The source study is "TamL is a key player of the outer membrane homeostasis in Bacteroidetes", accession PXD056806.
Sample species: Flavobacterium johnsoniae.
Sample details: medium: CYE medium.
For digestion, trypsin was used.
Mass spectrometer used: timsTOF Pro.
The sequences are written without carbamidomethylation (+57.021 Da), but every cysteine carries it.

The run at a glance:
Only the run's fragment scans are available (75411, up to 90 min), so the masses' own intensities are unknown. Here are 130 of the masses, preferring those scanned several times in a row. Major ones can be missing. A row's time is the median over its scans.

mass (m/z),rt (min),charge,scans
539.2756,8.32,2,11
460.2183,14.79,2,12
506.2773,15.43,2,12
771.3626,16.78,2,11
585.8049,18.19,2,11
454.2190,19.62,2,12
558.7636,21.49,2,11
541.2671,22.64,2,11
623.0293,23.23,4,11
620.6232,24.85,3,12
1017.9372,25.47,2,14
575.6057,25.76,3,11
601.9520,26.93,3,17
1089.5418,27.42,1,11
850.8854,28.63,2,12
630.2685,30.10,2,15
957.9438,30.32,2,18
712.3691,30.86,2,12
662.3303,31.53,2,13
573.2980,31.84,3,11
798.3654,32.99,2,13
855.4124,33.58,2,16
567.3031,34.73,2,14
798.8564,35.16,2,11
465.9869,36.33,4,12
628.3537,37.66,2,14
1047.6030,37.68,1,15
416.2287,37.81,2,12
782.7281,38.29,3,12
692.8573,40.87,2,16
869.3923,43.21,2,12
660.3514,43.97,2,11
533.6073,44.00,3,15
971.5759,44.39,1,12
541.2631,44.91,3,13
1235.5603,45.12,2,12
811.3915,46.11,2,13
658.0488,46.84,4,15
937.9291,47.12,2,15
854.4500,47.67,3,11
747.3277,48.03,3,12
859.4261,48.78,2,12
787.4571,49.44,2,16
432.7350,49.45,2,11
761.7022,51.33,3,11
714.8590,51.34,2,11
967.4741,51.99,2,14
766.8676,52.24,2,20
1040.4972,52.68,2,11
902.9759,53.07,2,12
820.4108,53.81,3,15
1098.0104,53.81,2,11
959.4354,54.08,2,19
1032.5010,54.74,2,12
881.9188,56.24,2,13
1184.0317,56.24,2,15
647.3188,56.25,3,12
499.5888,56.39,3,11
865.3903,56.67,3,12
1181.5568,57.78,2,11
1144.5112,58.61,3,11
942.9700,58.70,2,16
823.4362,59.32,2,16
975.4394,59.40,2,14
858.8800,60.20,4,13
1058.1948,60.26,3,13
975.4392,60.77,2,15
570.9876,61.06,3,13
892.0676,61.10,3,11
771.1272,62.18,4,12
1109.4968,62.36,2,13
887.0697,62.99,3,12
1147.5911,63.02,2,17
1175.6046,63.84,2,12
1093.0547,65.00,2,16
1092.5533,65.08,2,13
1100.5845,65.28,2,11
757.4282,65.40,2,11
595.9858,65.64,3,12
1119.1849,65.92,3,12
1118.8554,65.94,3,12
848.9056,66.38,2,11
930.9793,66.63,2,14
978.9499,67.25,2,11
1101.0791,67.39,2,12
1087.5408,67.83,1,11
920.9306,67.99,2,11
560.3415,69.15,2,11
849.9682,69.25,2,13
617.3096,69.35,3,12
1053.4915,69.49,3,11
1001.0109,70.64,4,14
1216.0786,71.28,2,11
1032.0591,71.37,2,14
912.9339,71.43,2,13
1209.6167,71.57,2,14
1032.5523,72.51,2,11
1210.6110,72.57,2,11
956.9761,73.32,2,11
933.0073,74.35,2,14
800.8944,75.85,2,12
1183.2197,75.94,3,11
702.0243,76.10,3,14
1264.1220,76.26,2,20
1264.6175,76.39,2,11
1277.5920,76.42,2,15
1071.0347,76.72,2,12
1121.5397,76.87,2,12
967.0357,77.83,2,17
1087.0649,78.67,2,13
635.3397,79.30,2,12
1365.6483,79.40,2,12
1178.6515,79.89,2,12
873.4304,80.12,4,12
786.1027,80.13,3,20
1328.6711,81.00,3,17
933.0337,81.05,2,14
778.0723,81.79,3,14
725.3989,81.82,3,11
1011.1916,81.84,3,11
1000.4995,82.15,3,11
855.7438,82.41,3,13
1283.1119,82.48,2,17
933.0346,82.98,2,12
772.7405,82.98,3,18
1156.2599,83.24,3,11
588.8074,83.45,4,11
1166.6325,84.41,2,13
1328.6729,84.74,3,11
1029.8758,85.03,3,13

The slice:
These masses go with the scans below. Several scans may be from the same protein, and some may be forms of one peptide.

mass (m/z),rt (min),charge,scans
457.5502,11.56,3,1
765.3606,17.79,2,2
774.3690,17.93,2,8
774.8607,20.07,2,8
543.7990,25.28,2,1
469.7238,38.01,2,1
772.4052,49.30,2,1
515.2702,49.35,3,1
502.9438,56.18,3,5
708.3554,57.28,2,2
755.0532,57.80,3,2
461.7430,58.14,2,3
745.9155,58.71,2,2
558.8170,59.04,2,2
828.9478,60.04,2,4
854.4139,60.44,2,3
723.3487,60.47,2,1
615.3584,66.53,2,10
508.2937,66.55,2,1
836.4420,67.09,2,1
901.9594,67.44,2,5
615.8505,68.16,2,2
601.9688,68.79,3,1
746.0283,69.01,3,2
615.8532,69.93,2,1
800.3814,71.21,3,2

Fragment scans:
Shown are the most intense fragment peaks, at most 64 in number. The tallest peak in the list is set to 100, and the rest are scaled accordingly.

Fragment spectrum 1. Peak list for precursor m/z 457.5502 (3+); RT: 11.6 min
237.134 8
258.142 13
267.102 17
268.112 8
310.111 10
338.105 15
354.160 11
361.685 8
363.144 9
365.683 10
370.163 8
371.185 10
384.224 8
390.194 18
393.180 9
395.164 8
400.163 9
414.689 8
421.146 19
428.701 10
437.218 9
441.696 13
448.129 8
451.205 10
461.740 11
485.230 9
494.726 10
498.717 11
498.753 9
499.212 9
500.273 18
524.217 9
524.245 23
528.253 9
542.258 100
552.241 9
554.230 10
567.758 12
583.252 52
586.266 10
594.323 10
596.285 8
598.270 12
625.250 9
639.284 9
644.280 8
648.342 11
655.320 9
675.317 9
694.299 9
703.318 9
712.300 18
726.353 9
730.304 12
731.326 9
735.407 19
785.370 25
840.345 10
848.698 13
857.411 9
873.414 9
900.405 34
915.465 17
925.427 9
Ion assignments:
| m/z | ion |
|---|---|
| 237.134 | b_2 |
| 258.142 | y_2-18 |
| 441.696 | y_8-18^2+ |
| 524.245 | y_4-18 |
| 542.258 | y_4 |
| 567.758 | y_10^2+ |
| 586.266 | b_5 |
| 712.300 | b_7-18 |
| 730.304 | b_7 |
| 785.370 | y_7 |
| 900.405 | y_8 |
Call: VHFSDGSVHQ[Deamidated]EK
Chance of being right: 0.50
Source protein: DUF3570 domain-containing protein (SAMN05444388_12510, A0A1M5W928), if the peptide is right

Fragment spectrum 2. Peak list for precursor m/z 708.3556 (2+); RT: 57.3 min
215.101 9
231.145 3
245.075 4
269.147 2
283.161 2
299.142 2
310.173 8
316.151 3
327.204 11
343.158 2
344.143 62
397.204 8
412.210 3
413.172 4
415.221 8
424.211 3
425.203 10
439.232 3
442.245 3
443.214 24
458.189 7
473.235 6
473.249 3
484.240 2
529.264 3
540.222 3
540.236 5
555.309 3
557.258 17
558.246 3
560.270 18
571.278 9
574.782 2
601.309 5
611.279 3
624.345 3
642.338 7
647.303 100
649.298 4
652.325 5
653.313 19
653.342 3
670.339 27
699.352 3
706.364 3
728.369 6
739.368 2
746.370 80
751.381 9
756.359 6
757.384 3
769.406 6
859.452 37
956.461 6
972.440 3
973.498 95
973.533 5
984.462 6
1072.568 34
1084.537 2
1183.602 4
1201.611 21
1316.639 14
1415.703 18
Ion assignments:
| m/z | ion |
|---|---|
| 215.101 | b_2 |
| 245.075 | internal DE |
| 310.173 | y_2 |
| 316.151 | a_3 |
| 327.204 | internal VNL |
| 343.158 | internal EVN |
| 344.143 | b_3 |
| 415.221 | a_4 |
| 425.203 | b_4-18 |
| 443.214 | b_4 |
| 458.189 | internal DEVN |
| 473.235 | y_3 |
| 529.264 | a_5 |
| 540.236 | b_5-17 |
| 557.258 | b_5 |
| 560.270 | y_4 |
| 601.309 | y_10^2+ |
| 647.303 | y_5 |
| 652.325 | b_6-18 |
| 653.313 | b_6-17 |
| 670.339 | b_6 |
| 699.352 | prec-18^2+ |
| 728.369 | y_6-18 |
| 746.370 | y_6 |
| 769.406 | b_7 |
| 859.452 | y_7 |
| 956.461 | y_8-17 |
| 973.498 | y_8 |
| 1072.568 | y_9 |
| 1183.602 | y_10-18 |
| 1201.611 | y_10 |
| 1316.639 | y_11 |
| 1415.703 | prec |
Call: VDEVNLVSSYYK
Chance of being right: 0.99
Source protein: DUF3570 domain-containing protein (SAMN05444388_12510, A0A1M5W928)

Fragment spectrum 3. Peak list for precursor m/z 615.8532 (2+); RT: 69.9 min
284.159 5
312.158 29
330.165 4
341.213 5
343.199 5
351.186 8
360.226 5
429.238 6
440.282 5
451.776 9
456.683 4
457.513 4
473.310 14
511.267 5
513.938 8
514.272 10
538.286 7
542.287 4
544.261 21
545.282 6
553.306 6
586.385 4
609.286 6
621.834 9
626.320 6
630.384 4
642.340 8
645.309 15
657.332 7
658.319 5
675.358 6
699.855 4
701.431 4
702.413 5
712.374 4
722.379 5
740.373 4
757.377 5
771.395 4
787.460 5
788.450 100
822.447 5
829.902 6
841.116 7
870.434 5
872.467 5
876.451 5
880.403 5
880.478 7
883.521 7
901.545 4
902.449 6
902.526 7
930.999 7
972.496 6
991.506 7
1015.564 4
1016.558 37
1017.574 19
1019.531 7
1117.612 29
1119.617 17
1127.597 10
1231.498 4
Ion assignments:
| m/z | ion |
|---|---|
| 312.158 | b_3-18 |
| 330.165 | b_3 |
| 343.199 | y_3-17 |
| 360.226 | y_3 |
| 429.238 | internal ISN[Deamidated]I |
| 473.310 | y_4 |
| 586.385 | y_5 |
| 645.309 | b_6 |
| 701.431 | y_6 |
| 740.373 | b_7-18 |
| 788.450 | y_7 |
| 883.521 | y_8-18 |
| 901.545 | y_8 |
| 1016.558 | y_9 |
| 1117.612 | y_10 |
Call: LTDISN[Deamidated]IINVK
Chance of being right: 0.99
Source protein: DUF3570 domain-containing protein (SAMN05444388_12510, A0A1M5W928)

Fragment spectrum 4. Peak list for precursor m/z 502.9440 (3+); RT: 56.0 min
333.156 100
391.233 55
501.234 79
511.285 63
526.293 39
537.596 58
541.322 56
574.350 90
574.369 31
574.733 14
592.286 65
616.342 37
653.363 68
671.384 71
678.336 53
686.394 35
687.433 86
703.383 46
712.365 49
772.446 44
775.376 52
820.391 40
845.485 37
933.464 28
Ion assignments:
| m/z | ion |
|---|---|
| 333.156 | internal GM[Oxidation]K |
| 574.350 | y_5 |
| 671.384 | y_13-64^2+ |
| 687.433 | y_6 |
| 703.383 | y_13^2+ |
| 820.391 | b_8 |
| 933.464 | b_9 |
Call: TTGM[Oxidation]KGDIISLNLK
Chance of being right: 0.90
Source protein: DUF3570 domain-containing protein (SAMN05444388_12510, A0A1M5W928)

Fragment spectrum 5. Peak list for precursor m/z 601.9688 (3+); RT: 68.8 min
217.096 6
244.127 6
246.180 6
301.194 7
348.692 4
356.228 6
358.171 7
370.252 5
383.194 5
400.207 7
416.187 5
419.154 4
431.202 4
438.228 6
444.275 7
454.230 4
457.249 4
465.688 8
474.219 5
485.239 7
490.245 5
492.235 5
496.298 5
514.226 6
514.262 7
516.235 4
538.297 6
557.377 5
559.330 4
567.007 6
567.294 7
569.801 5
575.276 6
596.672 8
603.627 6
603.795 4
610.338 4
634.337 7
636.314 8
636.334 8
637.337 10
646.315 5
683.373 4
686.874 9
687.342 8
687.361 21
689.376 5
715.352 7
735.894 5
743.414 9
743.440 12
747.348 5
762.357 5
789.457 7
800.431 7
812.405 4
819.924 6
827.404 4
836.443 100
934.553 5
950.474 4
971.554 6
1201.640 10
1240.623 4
Ion assignments: no ion series assigned
Call: unidentified

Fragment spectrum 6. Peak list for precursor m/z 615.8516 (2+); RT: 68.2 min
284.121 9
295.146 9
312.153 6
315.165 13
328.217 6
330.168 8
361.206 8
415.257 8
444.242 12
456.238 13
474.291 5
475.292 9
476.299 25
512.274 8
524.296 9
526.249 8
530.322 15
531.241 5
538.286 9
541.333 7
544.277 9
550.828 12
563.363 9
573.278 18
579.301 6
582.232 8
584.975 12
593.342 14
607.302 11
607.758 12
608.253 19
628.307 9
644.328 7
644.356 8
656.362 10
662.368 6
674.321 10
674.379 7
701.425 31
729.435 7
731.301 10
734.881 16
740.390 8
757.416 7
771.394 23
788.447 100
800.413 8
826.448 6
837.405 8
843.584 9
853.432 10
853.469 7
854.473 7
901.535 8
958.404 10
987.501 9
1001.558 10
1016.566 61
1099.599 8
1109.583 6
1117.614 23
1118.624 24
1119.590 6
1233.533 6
The same precursor as scan 3, but 2 min earlier. A modification may sit on another residue here, which would move the fragments between the two sites. The peaks in common include that scan's b_3, y_6, y_7, y_8, y_9 and y_10.
Ion assignments:
| m/z | ion |
|---|---|
| 312.153 | b_3-18 |
| 315.165 | internal ISN |
| 330.168 | b_3 |
| 361.206 | y_3 |
| 474.291 | y_4 |
| 512.274 | b_5-18 |
| 644.328 | b_6 |
| 701.425 | y_6 |
| 740.390 | b_7-17 |
| 757.416 | b_7 |
| 788.447 | y_7 |
| 853.469 | b_8-17 |
| 854.473 | b_8-17 M+1 |
| 901.535 | y_8 |
| 1016.566 | y_9 |
| 1099.599 | y_10-18 |
| 1117.614 | y_10 |
| 1118.624 | y_10 M+1 |
Call: LTDISNIIN[Deamidated]VK
Chance of being right: 0.95
Source protein: DUF3570 domain-containing protein (SAMN05444388_12510, A0A1M5W928)

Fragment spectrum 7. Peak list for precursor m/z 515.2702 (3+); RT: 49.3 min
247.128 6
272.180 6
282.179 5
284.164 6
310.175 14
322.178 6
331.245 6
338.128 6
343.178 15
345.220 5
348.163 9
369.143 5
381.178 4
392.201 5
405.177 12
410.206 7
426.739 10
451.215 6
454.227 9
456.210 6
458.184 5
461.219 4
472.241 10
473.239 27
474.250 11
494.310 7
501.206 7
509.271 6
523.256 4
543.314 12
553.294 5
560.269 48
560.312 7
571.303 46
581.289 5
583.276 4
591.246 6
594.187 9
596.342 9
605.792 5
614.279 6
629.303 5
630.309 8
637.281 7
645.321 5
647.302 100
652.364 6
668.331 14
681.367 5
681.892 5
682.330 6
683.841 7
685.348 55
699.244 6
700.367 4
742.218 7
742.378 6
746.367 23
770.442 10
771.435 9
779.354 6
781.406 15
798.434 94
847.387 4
Against scan 2, the neutral mass is about 128.09 Da heavier. Recurring here: that scan's y_2, y_3, y_4, y_5 and y_6. Moved by the same mass: that scan's b_3 to 472.241 (b_4 here), b_4 to 571.303 (b_5 here), b_5 to 685.348 (b_6 here), b_6 to 798.434 (b_7 here).
Ion assignments:
| m/z | ion |
|---|---|
| 310.175 | y_2 |
| 343.178 | b_6^2+ |
| 454.227 | b_4-18 |
| 456.210 | y_3-17 |
| 458.184 | internal DEVN |
| 472.241 | b_4 |
| 473.239 | y_3 |
| 509.271 | prec-18^3+ |
| 543.314 | a_5 |
| 553.294 | b_5-18 |
| 560.269 | y_4 |
| 571.303 | b_5 |
| 647.302 | y_5 |
| 668.331 | b_6-17 |
| 685.348 | b_6 |
| 746.367 | y_6 |
| 770.442 | a_7 |
| 781.406 | b_7-17 |
| 798.434 | b_7 |
Call: KVDEVNLVSSYYK
Chance of being right: 0.99
Source protein: DUF3570 domain-containing protein (SAMN05444388_12510, A0A1M5W928)

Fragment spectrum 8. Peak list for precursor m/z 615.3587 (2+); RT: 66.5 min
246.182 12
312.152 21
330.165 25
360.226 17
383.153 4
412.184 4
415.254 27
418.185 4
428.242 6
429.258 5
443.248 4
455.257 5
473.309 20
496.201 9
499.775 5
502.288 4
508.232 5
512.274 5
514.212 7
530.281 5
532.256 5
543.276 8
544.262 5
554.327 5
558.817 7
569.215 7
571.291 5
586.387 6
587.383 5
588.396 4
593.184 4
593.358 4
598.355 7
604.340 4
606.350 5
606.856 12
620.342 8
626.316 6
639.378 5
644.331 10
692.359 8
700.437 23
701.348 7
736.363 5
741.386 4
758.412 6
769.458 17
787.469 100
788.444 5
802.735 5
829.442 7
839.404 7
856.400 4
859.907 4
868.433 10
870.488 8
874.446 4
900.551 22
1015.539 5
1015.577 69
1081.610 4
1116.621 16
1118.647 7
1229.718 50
Compared with scan 6, this peptide measures about 0.99 Da lighter. Shared peaks include scan 6's b_3 and b_6. Moved by the same mass: that scan's y_3 to 360.226, y_4 to 473.309, y_6 to 700.437, y_7 to 787.469, y_8 to 900.551.
Ion assignments:
| m/z | ion |
|---|---|
| 246.182 | y_2 |
| 312.152 | b_3-18 |
| 330.165 | b_3 |
| 360.226 | y_3 |
| 415.254 | a_4 |
| 443.248 | b_4 |
| 473.309 | y_4 |
| 499.775 | y_9-17^2+ |
| 502.288 | a_5 |
| 512.274 | b_5-18 |
| 530.281 | b_5 |
| 558.817 | y_10^2+ |
| 586.387 | y_5 |
| 606.350 | prec-18^2+ |
| 606.856 | prec-17^2+ |
| 626.316 | b_6-18 |
| 644.331 | b_6 |
| 700.437 | y_6 |
| 769.458 | y_7-18 |
| 787.469 | y_7 |
| 870.488 | b_8 |
| 900.551 | y_8 |
| 1015.577 | y_9 |
| 1116.621 | y_10 |
Call: LTDISNIINVK
Chance of being right: 0.99
Source protein: DUF3570 domain-containing protein (SAMN05444388_12510, A0A1M5W928)

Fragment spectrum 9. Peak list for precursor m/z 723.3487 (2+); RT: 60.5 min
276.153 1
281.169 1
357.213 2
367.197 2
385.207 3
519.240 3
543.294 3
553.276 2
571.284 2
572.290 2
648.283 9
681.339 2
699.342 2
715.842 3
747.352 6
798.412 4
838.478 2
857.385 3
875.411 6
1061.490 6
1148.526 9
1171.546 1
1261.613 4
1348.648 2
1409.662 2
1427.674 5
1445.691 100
Ion assignments:
| m/z | ion |
|---|---|
| 276.153 | y_2 |
| 357.213 | a_4 |
| 367.197 | b_4-18 |
| 385.207 | b_4 |
| 519.240 | y_4 |
| 543.294 | a_5 |
| 553.276 | b_5-18 |
| 571.284 | b_5 |
| 648.283 | y_5 |
| 681.339 | b_6-18 |
| 699.342 | b_6 |
| 747.352 | y_6 |
| 798.412 | b_7 |
| 875.411 | y_7 |
| 1061.490 | y_8 |
| 1148.526 | y_9 |
| 1261.613 | y_10 |
| 1348.648 | y_11 |
| 1445.691 | prec |
Call: PSLSWQVENEEK
Chance of being right: 0.99
Source protein: DUF3570 domain-containing protein (SAMN05444388_12510, A0A1M5W928)

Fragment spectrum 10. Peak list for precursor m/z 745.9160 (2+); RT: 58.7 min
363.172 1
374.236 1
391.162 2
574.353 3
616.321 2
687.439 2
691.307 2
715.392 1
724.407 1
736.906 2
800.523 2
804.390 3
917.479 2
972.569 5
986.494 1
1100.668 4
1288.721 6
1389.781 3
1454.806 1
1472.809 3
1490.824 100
Compared with scan 4, this peptide measures about 15.99 Da lighter. The peaks in common include that scan's y_5 and y_6. Shifted by that mass: that scan's b_8 to 804.390, b_9 to 917.479.
Ion assignments:
| m/z | ion |
|---|---|
| 363.172 | a_4 |
| 374.236 | y_3 |
| 391.162 | b_4 |
| 574.353 | y_5 |
| 616.321 | b_12^2+ |
| 687.439 | y_6 |
| 691.307 | b_7 |
| 736.906 | prec-18^2+ |
| 800.523 | y_7 |
| 804.390 | b_8 |
| 917.479 | b_9 |
| 972.569 | y_9 |
| 986.494 | b_10-18 |
| 1100.668 | y_10 |
| 1288.721 | y_12 |
| 1389.781 | y_13 |
| 1490.824 | prec |
Call: TTGMKGDIISLNLK
Chance of being right: 0.99
Source protein: DUF3570 domain-containing protein (SAMN05444388_12510, A0A1M5W928)

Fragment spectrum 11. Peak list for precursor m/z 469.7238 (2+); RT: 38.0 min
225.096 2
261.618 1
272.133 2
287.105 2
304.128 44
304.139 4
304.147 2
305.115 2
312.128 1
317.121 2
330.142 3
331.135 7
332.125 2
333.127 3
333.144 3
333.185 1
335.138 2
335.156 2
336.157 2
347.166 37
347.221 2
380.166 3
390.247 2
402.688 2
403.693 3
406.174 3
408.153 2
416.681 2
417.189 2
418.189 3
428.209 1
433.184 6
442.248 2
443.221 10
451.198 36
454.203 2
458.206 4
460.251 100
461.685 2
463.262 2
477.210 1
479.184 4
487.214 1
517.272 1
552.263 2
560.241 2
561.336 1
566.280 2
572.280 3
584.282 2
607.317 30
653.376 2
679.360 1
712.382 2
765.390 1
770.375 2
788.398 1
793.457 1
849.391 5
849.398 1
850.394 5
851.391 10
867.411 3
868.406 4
Ion assignments:
| m/z | ion |
|---|---|
| 272.133 | y_2-18 |
| 304.128 | a_3 |
| 330.142 | y_3-17 |
| 332.125 | b_3 |
| 347.166 | y_3 |
| 408.153 | internal N[Ammonia-loss]YF |
| 442.248 | y_4-18 |
| 443.221 | y_4-17 |
| 451.198 | a_4 |
| 460.251 | y_4 |
| 479.184 | b_4 |
| 607.317 | y_5 |
| 770.375 | y_6 |
| 849.391 | y_7-18 |
| 850.394 | y_7-18 M+1 |
| 867.411 | y_7 |
Call: AN[Ammonia-loss]YFLGDR
Chance of being right: 0.55
Source protein: DUF3570 domain-containing protein (SAMN05444388_12510, A0A1M5W928), if the peptide is right

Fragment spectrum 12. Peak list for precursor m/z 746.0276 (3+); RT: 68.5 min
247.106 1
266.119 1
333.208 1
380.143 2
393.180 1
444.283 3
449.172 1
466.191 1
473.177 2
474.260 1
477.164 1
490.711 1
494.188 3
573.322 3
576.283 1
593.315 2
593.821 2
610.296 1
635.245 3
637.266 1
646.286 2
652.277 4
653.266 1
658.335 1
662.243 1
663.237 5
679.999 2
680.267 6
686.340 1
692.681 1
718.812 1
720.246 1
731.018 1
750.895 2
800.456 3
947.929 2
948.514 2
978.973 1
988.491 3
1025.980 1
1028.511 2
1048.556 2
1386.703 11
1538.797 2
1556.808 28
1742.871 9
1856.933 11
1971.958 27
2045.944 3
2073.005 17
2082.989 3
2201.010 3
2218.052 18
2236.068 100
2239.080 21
Ion assignments:
| m/z | ion |
|---|---|
| 247.106 | b_2-18 |
| 380.143 | b_3 |
| 444.283 | y_4 |
| 466.191 | a_4 |
| 473.177 | internal DNWG |
| 474.260 | y_8^2+ |
| 477.164 | b_4-17 |
| 494.188 | b_4 |
| 573.322 | y_5 |
| 593.315 | y_10^2+ |
| 593.821 | y_10^2+ M+1 |
| 652.277 | a_5 |
| 663.237 | b_5-17 |
| 680.267 | b_5 |
| 718.812 | b_12^2+ |
| 800.456 | y_7 |
| 1028.511 | y_18-17^2+ |
| 1048.556 | y_9 |
| 1386.703 | y_12 |
| 1538.797 | y_14-18 |
| 1556.808 | y_14 |
| 1742.871 | y_15 |
| 1856.933 | y_16 |
| 1971.958 | y_17 |
| 2073.005 | y_18 |
| 2236.068 | prec |
Call: YTDNWGINSHTFNIETPVK
Chance of being right: 0.99
Source protein: DUF3570 domain-containing protein (SAMN05444388_12510, A0A1M5W928)

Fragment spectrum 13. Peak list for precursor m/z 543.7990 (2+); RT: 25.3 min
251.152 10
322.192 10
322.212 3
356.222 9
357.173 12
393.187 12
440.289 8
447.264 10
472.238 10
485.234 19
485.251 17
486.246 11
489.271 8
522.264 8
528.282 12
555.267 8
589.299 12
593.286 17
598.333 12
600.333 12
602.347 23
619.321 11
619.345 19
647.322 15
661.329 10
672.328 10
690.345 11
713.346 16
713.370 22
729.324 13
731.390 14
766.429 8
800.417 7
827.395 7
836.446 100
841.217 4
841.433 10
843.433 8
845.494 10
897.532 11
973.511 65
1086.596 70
Ion assignments:
| m/z | ion |
|---|---|
| 251.152 | b_2 |
| 322.192 | b_3 |
| 472.238 | y_4-17 |
| 485.251 | b_4 |
| 489.271 | y_4 |
| 598.333 | b_5 |
| 602.347 | y_5 |
| 713.370 | b_6 |
| 836.446 | y_7 |
| 841.433 | b_7 |
| 973.511 | y_8 |
| 1086.596 | prec |
Call: LHAYIDQVK
Chance of being right: 0.99
Source protein: DUF3570 domain-containing protein (SAMN05444388_12510, A0A1M5W928)

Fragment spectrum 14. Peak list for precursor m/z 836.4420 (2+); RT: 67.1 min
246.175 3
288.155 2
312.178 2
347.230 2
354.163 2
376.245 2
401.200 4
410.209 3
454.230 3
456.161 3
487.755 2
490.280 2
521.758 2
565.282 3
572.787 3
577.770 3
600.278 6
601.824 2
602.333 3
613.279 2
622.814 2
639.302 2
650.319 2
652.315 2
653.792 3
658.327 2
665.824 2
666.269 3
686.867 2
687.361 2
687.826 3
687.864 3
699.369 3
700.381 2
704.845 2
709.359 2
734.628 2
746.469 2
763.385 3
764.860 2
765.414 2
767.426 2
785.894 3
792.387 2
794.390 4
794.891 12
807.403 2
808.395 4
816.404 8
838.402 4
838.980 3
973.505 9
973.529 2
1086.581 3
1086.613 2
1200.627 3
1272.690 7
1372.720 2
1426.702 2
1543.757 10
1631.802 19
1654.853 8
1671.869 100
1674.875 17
Ion assignments:
| m/z | ion |
|---|---|
| 401.200 | b_4 |
| 410.209 | b_8-17^2+ |
| 454.230 | b_9^2+ |
| 686.867 | y_12^2+ |
| 699.369 | b_7 |
| 704.845 | b_13-18^2+ |
| 763.385 | b_14^2+ |
| 765.414 | y_6 |
| 973.505 | y_8 |
| 1086.581 | y_9 |
| 1200.627 | y_10 |
| 1372.720 | y_12 |
| 1426.702 | b_13 |
| 1671.869 | prec |
Call: GELTANLHAYIDQVK
Chance of being right: 0.85
Source protein: DUF3570 domain-containing protein (SAMN05444388_12510, A0A1M5W928)

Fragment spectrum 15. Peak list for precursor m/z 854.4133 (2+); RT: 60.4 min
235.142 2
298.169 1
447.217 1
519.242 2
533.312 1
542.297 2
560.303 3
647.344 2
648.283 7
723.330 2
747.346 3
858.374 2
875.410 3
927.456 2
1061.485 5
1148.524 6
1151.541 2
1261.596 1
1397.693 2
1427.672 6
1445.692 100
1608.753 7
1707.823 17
Relative to scan 9, this peptide measures about 262.13 Da heavier. Shared peaks include that scan's y_4, y_5, y_6, y_7, y_8, y_9 and y_10. Moved by the same mass: that scan's b_4 to 647.344 (b_6 here).
Ion assignments:
| m/z | ion |
|---|---|
| 235.142 | a_2 |
| 447.217 | b_4 |
| 519.242 | y_4 |
| 542.297 | b_5-18 |
| 560.303 | b_5 |
| 647.344 | b_6 |
| 648.283 | y_5 |
| 747.346 | y_6 |
| 858.374 | y_7-17 |
| 875.410 | y_7 |
| 1061.485 | y_8 |
| 1148.524 | y_9 |
| 1261.596 | y_10 |
| 1427.672 | y_12-18 |
| 1445.692 | y_12 |
| 1608.753 | y_13 |
| 1707.823 | prec |
Call: VYPSLSWQVENEEK
Chance of being right: 0.99
Source protein: DUF3570 domain-containing protein (SAMN05444388_12510, A0A1M5W928)

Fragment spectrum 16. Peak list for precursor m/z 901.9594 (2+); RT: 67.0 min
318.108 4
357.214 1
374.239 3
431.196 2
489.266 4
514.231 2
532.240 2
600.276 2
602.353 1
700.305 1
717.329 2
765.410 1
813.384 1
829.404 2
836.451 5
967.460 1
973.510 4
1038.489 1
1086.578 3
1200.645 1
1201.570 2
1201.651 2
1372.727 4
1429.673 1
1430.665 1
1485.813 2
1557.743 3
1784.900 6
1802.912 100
Relative to scan 14, the neutral mass is about 131.03 Da heavier. The peaks in common include that scan's y_6, y_8, y_9, y_10 and y_12. Shifted by that mass: scan 14's b_4 to 532.240 (b_5 here), b_13 to 1557.743 (b_14 here).
Ion assignments:
| m/z | ion |
|---|---|
| 318.108 | b_3 |
| 357.214 | y_3-17 |
| 374.239 | y_3 |
| 431.196 | b_4 |
| 489.266 | y_4 |
| 514.231 | b_5-18 |
| 532.240 | b_5 |
| 602.353 | y_5 |
| 700.305 | b_7-17 |
| 717.329 | b_7 |
| 765.410 | y_6 |
| 813.384 | b_8-17 |
| 836.451 | y_7 |
| 967.460 | b_9 |
| 973.510 | y_8 |
| 1038.489 | b_10 |
| 1086.578 | y_9 |
| 1200.645 | y_10 |
| 1201.570 | b_11 |
| 1201.651 | y_10 M+1 |
| 1372.727 | y_12 |
| 1429.673 | b_13 |
| 1430.665 | b_13 M+1 |
| 1485.813 | y_13 |
| 1557.743 | b_14 |
| 1802.912 | prec |
Call: MGELTANLHAYIDQVK
Chance of being right: 0.99
Source protein: DUF3570 domain-containing protein (SAMN05444388_12510, A0A1M5W928)

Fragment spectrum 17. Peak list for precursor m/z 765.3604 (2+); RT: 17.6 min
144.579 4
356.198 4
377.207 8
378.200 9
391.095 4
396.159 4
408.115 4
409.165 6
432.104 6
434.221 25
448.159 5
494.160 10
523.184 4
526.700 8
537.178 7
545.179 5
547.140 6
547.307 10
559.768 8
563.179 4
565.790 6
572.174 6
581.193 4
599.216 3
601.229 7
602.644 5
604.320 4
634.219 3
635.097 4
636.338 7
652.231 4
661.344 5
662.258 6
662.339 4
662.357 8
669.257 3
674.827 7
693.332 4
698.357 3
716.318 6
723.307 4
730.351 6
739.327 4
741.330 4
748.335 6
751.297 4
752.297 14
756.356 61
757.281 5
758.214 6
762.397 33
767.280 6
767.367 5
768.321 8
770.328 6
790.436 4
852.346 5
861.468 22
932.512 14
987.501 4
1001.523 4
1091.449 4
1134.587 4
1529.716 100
Ion assignments:
| m/z | ion |
|---|---|
| 377.207 | y_3 |
| 434.221 | y_4 |
| 494.160 | b_5-17 |
| 547.307 | y_5 |
| 581.193 | b_6-17 |
| 604.320 | y_6 |
| 652.231 | b_7-17 |
| 661.344 | y_7 |
| 669.257 | b_7 |
| 751.297 | b_8-17 |
| 756.356 | prec-18^2+ |
| 762.397 | y_8 |
| 768.321 | b_8 |
| 852.346 | b_9-17 |
| 861.468 | y_9 |
| 932.512 | y_10 |
| 1001.523 | y_11-18 |
| 1529.716 | prec |
Call: QD[Dehydrated]GNNSAVTGGIGTEK
Chance of being right: 0.75
Also possible: QDGNNS[Dehydrated]AVTGGIGTEK (prob. 0.10)
Too few site-determining ions to place the modification firmly.
Source protein: DUF3570 domain-containing protein (SAMN05444388_12510, A0A1M5W928), if the peptide is right

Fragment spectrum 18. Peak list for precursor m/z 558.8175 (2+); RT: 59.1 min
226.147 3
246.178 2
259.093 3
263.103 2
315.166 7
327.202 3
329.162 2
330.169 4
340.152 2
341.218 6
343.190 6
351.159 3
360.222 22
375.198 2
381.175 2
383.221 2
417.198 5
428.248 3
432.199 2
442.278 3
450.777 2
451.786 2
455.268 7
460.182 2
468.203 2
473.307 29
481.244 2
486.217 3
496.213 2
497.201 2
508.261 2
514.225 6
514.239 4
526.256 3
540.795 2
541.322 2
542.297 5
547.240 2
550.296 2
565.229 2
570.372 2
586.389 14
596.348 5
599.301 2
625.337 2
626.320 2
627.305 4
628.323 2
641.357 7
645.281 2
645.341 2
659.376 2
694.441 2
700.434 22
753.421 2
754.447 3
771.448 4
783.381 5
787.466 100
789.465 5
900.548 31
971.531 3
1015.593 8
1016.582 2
Against scan 8, the neutral mass is about 113.08 Da lighter. The peaks in common include that scan's y_2, y_3, y_4, y_5, y_6, y_7, y_8 and y_9. Moved by the same mass: that scan's b_4 to 330.169 (b_3 here), b_5 to 417.198 (b_4 here).
Ion assignments:
| m/z | ion |
|---|---|
| 246.178 | y_2 |
| 315.166 | internal ISN |
| 327.202 | internal INV |
| 330.169 | b_3 |
| 341.218 | internal NII |
| 360.222 | y_3 |
| 417.198 | b_4 |
| 428.248 | internal ISNI |
| 450.777 | y_8^2+ |
| 473.307 | y_4 |
| 550.296 | prec-17^2+ |
| 586.389 | y_5 |
| 626.320 | b_6-18 |
| 627.305 | b_6-17 |
| 700.434 | y_6 |
| 787.466 | y_7 |
| 900.548 | y_8 |
| 1015.593 | y_9 |
Call: TDISNIINVK
Chance of being right: 0.99
Source protein: DUF3570 domain-containing protein (SAMN05444388_12510, A0A1M5W928)

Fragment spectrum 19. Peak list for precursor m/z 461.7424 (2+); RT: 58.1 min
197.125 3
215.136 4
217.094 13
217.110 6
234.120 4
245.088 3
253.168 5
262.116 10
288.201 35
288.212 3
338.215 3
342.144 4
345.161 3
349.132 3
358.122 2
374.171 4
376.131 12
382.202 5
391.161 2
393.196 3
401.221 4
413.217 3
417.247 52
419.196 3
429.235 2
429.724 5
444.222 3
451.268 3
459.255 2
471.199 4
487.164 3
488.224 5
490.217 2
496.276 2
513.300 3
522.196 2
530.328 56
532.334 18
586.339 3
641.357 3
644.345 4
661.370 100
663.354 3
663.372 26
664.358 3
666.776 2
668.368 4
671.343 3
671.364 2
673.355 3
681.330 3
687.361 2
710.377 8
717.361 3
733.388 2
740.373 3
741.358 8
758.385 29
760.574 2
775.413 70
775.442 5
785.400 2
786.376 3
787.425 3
Ion assignments:
| m/z | ion |
|---|---|
| 234.120 | a_2 |
| 245.088 | b_2-17 |
| 262.116 | b_2 |
| 288.201 | y_2 |
| 374.171 | internal MIE |
| 376.131 | b_3-17 |
| 417.247 | y_3 |
| 488.224 | b_4-18 |
| 513.300 | y_4-17 |
| 530.328 | y_4 |
| 644.345 | y_5-17 |
| 661.370 | y_5 |
| 758.385 | y_6-17 |
| 775.413 | y_6 |
Call: FNMIEIR
Chance of being right: 0.99
Source protein: DUF3570 domain-containing protein (SAMN05444388_12510, A0A1M5W928)

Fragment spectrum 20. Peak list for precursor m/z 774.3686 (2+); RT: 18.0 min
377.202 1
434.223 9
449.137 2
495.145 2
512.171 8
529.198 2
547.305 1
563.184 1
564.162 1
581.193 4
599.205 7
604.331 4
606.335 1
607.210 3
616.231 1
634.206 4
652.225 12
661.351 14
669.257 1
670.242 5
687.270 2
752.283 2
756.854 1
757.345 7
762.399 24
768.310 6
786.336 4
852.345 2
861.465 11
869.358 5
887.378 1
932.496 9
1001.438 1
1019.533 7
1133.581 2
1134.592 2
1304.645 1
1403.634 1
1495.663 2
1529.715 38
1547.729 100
Ion assignments:
| m/z | ion |
|---|---|
| 377.202 | y_3 |
| 434.223 | y_4 |
| 512.171 | b_5-17 |
| 529.198 | b_5 |
| 547.305 | y_5 |
| 599.205 | b_6-17 |
| 604.331 | y_6 |
| 616.231 | b_6 |
| 661.351 | y_7 |
| 669.257 | b_7-18 |
| 670.242 | b_7-17 |
| 687.270 | b_7 |
| 762.399 | y_8 |
| 786.336 | b_8 |
| 861.465 | y_9 |
| 887.378 | b_9 |
| 932.496 | y_10 |
| 1001.438 | b_11 |
| 1019.533 | y_11 |
| 1133.581 | y_12 |
| 1134.592 | y_12 M+1 |
| 1304.645 | y_14 |
| 1547.729 | prec |
Call: QDGNNSAVTGGIGTEK
Chance of being right: 0.99
Source protein: DUF3570 domain-containing protein (SAMN05444388_12510, A0A1M5W928)

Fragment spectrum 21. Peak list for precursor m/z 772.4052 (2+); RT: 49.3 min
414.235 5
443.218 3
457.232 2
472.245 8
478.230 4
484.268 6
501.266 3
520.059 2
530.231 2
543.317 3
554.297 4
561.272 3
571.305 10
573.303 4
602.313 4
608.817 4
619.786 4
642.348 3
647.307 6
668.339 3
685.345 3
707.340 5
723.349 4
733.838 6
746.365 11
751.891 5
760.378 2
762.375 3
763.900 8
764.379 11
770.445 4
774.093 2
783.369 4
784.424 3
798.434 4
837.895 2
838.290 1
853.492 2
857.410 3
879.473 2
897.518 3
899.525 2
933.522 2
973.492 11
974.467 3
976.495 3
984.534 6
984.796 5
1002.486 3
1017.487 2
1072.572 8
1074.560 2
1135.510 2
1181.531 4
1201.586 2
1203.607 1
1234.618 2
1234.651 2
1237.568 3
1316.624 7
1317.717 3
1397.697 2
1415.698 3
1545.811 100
The same neutral mass as scan 7, in a different charge state and at about the same time. Shared peaks include that scan's b_4, b_5, b_6, b_7, y_5 and y_6.
Ion assignments:
| m/z | ion |
|---|---|
| 414.235 | internal NLVS |
| 472.245 | b_4 |
| 484.268 | b_9-17^2+ |
| 571.305 | b_5 |
| 608.817 | b_11-18^2+ |
| 647.307 | y_5 |
| 685.345 | b_6 |
| 746.365 | y_6 |
| 763.900 | prec-17^2+ |
| 798.434 | b_7 |
| 879.473 | b_8-18 |
| 897.518 | b_8 |
| 973.492 | y_8 |
| 984.534 | b_9 |
| 1072.572 | y_9 |
| 1201.586 | y_10 |
| 1234.618 | b_11 |
| 1316.624 | y_11 |
| 1397.697 | b_12 |
| 1415.698 | y_12 |
Call: KVDEVNLVSSYYK
Chance of being right: 0.99
Source protein: DUF3570 domain-containing protein (SAMN05444388_12510, A0A1M5W928)

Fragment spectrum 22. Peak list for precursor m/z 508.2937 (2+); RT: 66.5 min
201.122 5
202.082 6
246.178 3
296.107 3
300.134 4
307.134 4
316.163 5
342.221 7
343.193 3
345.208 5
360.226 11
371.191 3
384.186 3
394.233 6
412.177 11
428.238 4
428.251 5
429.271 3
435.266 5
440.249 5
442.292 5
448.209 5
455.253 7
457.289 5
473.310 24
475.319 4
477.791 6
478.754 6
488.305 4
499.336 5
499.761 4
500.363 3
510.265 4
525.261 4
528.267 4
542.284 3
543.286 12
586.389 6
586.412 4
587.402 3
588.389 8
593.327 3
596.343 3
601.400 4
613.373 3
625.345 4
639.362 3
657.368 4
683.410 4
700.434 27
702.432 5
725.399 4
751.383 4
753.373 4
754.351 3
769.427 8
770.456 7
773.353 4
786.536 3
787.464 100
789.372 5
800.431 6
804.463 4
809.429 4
Against scan 18, the neutral mass is about 101.05 Da lighter. Recurring here: scan 18's y_2, y_3, y_4, y_5, y_6 and y_7.
Ion assignments:
| m/z | ion |
|---|---|
| 201.122 | a_2 |
| 202.082 | internal SN |
| 246.178 | y_2 |
| 343.193 | y_3-17 |
| 360.226 | y_3 |
| 394.233 | y_7^2+ |
| 412.177 | b_4-18 |
| 428.251 | internal ISNI |
| 473.310 | y_4 |
| 525.261 | b_5-18 |
| 543.286 | b_5 |
| 586.389 | y_5 |
| 683.410 | y_6-17 |
| 700.434 | y_6 |
| 753.373 | b_7-17 |
| 787.464 | y_7 |
Call: DISNIINVK
Chance of being right: 0.99
Source protein: DUF3570 domain-containing protein (SAMN05444388_12510, A0A1M5W928)

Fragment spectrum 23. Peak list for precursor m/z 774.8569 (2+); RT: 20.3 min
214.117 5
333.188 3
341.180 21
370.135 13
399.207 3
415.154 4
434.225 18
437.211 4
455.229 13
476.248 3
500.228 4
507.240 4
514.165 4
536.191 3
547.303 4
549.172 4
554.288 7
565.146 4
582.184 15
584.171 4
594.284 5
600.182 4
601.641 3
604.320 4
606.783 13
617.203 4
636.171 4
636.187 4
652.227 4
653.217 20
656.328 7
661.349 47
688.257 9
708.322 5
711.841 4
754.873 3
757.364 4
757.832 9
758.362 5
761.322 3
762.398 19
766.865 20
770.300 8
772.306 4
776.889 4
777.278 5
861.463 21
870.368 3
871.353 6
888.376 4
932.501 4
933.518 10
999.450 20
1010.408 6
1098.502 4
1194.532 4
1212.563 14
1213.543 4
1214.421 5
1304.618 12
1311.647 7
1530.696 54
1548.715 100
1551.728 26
Against scan 20, this peptide measures about 0.98 Da heavier. Recurring here: that scan's y_4, y_5, y_6, y_7, y_8, y_9 and y_10. Moved by the same mass: scan 20's b_7 to 688.257.
Ion assignments:
| m/z | ion |
|---|---|
| 415.154 | b_4 |
| 434.225 | y_4 |
| 547.303 | y_5 |
| 600.182 | b_6-17 |
| 604.320 | y_6 |
| 661.349 | y_7 |
| 688.257 | b_7 |
| 762.398 | y_8 |
| 770.300 | b_8-17 |
| 861.463 | y_9 |
| 870.368 | b_9-18 |
| 871.353 | b_9-17 |
| 888.376 | b_9 |
| 932.501 | y_10 |
| 1548.715 | prec |
Call: QDGNN[Deamidated]SAVTGGIGTEK
Chance of being right: 0.55
Also possible: QDGN[Deamidated]NSAVTGGIGTEK (prob. 0.35); Q[Deamidated]DGNNSAVTGGIGTEK (prob. 0.05)
Too few site-determining ions to place the modification firmly.
Source protein: DUF3570 domain-containing protein (SAMN05444388_12510, A0A1M5W928)

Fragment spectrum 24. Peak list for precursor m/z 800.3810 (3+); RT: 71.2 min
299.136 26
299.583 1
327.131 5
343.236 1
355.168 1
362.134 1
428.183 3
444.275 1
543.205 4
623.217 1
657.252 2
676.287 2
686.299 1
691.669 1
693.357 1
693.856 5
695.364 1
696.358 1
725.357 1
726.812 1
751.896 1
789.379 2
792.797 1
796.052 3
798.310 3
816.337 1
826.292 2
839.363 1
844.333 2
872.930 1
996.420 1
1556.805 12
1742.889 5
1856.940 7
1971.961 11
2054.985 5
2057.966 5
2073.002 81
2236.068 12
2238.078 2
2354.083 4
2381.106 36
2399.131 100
Relative to scan 12, the neutral mass is about 163.06 Da heavier. Shared peaks include scan 12's y_4, y_14, y_15, y_16, y_17 and y_18. Moved by the same mass: scan 12's b_3 to 543.205 (b_4 here), b_4 to 657.252 (b_5 here).
Ion assignments:
| m/z | ion |
|---|---|
| 299.136 | a_2 |
| 327.131 | b_2 |
| 343.236 | y_3 |
| 428.183 | b_3 |
| 444.275 | y_4 |
| 543.205 | b_4 |
| 657.252 | b_5 |
| 676.287 | b_11^2+ |
| 691.669 | y_18^3+ |
| 693.856 | y_12^2+ |
| 726.812 | b_12^2+ |
| 996.420 | b_8-17 |
| 1556.805 | y_14 |
| 1742.889 | y_15 |
| 1856.940 | y_16 |
| 1971.961 | y_17 |
| 2054.985 | y_18-18 |
| 2073.002 | y_18 |
| 2236.068 | y_19 |
| 2399.131 | prec |
Call: YYTDNWGINSHTFNIETPVK
Chance of being right: 0.99
Source protein: DUF3570 domain-containing protein (SAMN05444388_12510, A0A1M5W928)

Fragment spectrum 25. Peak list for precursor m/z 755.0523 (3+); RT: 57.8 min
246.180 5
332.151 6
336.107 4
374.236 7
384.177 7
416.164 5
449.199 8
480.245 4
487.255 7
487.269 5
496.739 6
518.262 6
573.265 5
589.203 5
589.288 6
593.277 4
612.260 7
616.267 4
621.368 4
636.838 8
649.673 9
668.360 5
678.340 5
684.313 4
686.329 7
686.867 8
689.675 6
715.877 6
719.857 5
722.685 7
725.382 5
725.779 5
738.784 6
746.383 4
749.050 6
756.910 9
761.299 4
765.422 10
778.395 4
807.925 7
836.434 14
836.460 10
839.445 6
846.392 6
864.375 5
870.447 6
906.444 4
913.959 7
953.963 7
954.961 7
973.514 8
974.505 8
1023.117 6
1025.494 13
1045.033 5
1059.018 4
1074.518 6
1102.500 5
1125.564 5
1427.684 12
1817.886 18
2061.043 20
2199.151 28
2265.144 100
Compared with scan 16, this peptide measures about 460.23 Da heavier. Shared peaks include that scan's y_3, y_6, y_7 and y_8. Shifted by that mass: that scan's b_9 to 1427.684 (b_13 here).
Ion assignments:
| m/z | ion |
|---|---|
| 246.180 | y_2 |
| 374.236 | y_3 |
| 487.255 | y_8^2+ |
| 496.739 | b_9^2+ |
| 589.288 | b_11^2+ |
| 649.673 | y_17^3+ |
| 678.340 | y_12-17^2+ |
| 686.867 | y_12^2+ |
| 749.050 | prec-18^3+ |
| 761.299 | b_7-17 |
| 765.422 | y_6 |
| 807.925 | y_14^2+ |
| 836.434 | y_15^2+ |
| 836.460 | y_7 |
| 973.514 | y_8 |
| 1059.018 | b_19^2+ |
| 1427.684 | b_13 |
| 2061.043 | y_18 |
Call: TTNKM[Oxidation]GELTANLHAYIDQVK
Chance of being right: 0.99
Source protein: DUF3570 domain-containing protein (SAMN05444388_12510, A0A1M5W928)

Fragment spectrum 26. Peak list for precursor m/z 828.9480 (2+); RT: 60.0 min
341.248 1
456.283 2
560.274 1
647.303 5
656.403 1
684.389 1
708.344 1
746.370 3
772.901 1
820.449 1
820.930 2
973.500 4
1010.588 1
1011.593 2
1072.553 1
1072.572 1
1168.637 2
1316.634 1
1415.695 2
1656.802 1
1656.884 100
Against scan 21, the neutral mass is about 113.09 Da heavier. The peaks in common include scan 21's y_5, y_6, y_8, y_9, y_11 and y_12. Shifted by that mass: scan 21's b_5 to 684.389 (b_6 here), b_8 to 1010.588 (b_9 here).
Ion assignments:
| m/z | ion |
|---|---|
| 341.248 | b_3 |
| 456.283 | b_4 |
| 560.274 | y_4 |
| 647.303 | y_5 |
| 684.389 | b_6 |
| 708.344 | y_12^2+ |
| 746.370 | y_6 |
| 820.449 | prec-17^2+ |
| 973.500 | y_8 |
| 1010.588 | b_9 |
| 1072.572 | y_9 |
| 1316.634 | y_11 |
| 1415.695 | y_12 |
| 1656.884 | prec |
Call: LKVDEVNLVSSYYK
Chance of being right: 0.99
Source protein: DUF3570 domain-containing protein (SAMN05444388_12510, A0A1M5W928)

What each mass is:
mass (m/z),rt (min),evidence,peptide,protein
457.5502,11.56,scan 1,VHFSDGSVHQ[Deamidated]EK (uncertain),"DUF3570 domain-containing protein (A0A1M5W928), if the peptide is right"
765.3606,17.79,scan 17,QD[Dehydrated]GNNSAVTGGIGTEK (uncertain),"DUF3570 domain-containing protein (A0A1M5W928), if the peptide is right"
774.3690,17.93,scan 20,QDGNNSAVTGGIGTEK,DUF3570 domain-containing protein (A0A1M5W928)
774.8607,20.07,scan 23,QDGNN[Deamidated]SAVTGGIGTEK (site uncertain),DUF3570 domain-containing protein (A0A1M5W928)
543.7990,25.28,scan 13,LHAYIDQVK,DUF3570 domain-containing protein (A0A1M5W928)
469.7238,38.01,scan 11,AN[Ammonia-loss]YFLGDR (uncertain),"DUF3570 domain-containing protein (A0A1M5W928), if the peptide is right"
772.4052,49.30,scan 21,KVDEVNLVSSYYK,DUF3570 domain-containing protein (A0A1M5W928)
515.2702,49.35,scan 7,KVDEVNLVSSYYK,DUF3570 domain-containing protein (A0A1M5W928)
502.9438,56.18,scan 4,TTGM[Oxidation]KGDIISLNLK,DUF3570 domain-containing protein (A0A1M5W928)
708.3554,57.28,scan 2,VDEVNLVSSYYK,DUF3570 domain-containing protein (A0A1M5W928)
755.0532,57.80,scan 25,TTNKM[Oxidation]GELTANLHAYIDQVK,DUF3570 domain-containing protein (A0A1M5W928)
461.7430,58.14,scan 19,FNMIEIR,DUF3570 domain-containing protein (A0A1M5W928)
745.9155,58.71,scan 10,TTGMKGDIISLNLK,DUF3570 domain-containing protein (A0A1M5W928)
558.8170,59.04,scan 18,TDISNIINVK,DUF3570 domain-containing protein (A0A1M5W928)
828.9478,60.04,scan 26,LKVDEVNLVSSYYK,DUF3570 domain-containing protein (A0A1M5W928)
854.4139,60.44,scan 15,VYPSLSWQVENEEK,DUF3570 domain-containing protein (A0A1M5W928)
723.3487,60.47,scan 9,PSLSWQVENEEK,DUF3570 domain-containing protein (A0A1M5W928)
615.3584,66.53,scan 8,LTDISNIINVK,DUF3570 domain-containing protein (A0A1M5W928)
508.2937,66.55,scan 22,DISNIINVK,DUF3570 domain-containing protein (A0A1M5W928)
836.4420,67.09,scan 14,GELTANLHAYIDQVK,DUF3570 domain-containing protein (A0A1M5W928)
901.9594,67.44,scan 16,MGELTANLHAYIDQVK,DUF3570 domain-containing protein (A0A1M5W928)
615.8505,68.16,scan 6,LTDISNIIN[Deamidated]VK,DUF3570 domain-containing protein (A0A1M5W928)
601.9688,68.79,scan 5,unknown,-
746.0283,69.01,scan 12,YTDNWGINSHTFNIETPVK,DUF3570 domain-containing protein (A0A1M5W928)
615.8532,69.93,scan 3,LTDISN[Deamidated]IINVK,DUF3570 domain-containing protein (A0A1M5W928)
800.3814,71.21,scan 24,YYTDNWGINSHTFNIETPVK,DUF3570 domain-containing protein (A0A1M5W928)

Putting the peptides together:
- Scans 2, 3, 4, 6, 7, 8, 9, 10, 12, 13, 14, 15, 16, 18, 19, 20, 21, 22, 23, 24, 25 and 26: 17 peptides of DUF3570 domain-containing protein (SAMN05444388_12510, A0A1M5W928). These scans cover residues 32-72, 117-130, 159-178, 278-297, 364-370 and 377-390 of its 392 residues. Scans 1, 11 and 17 may belong here too.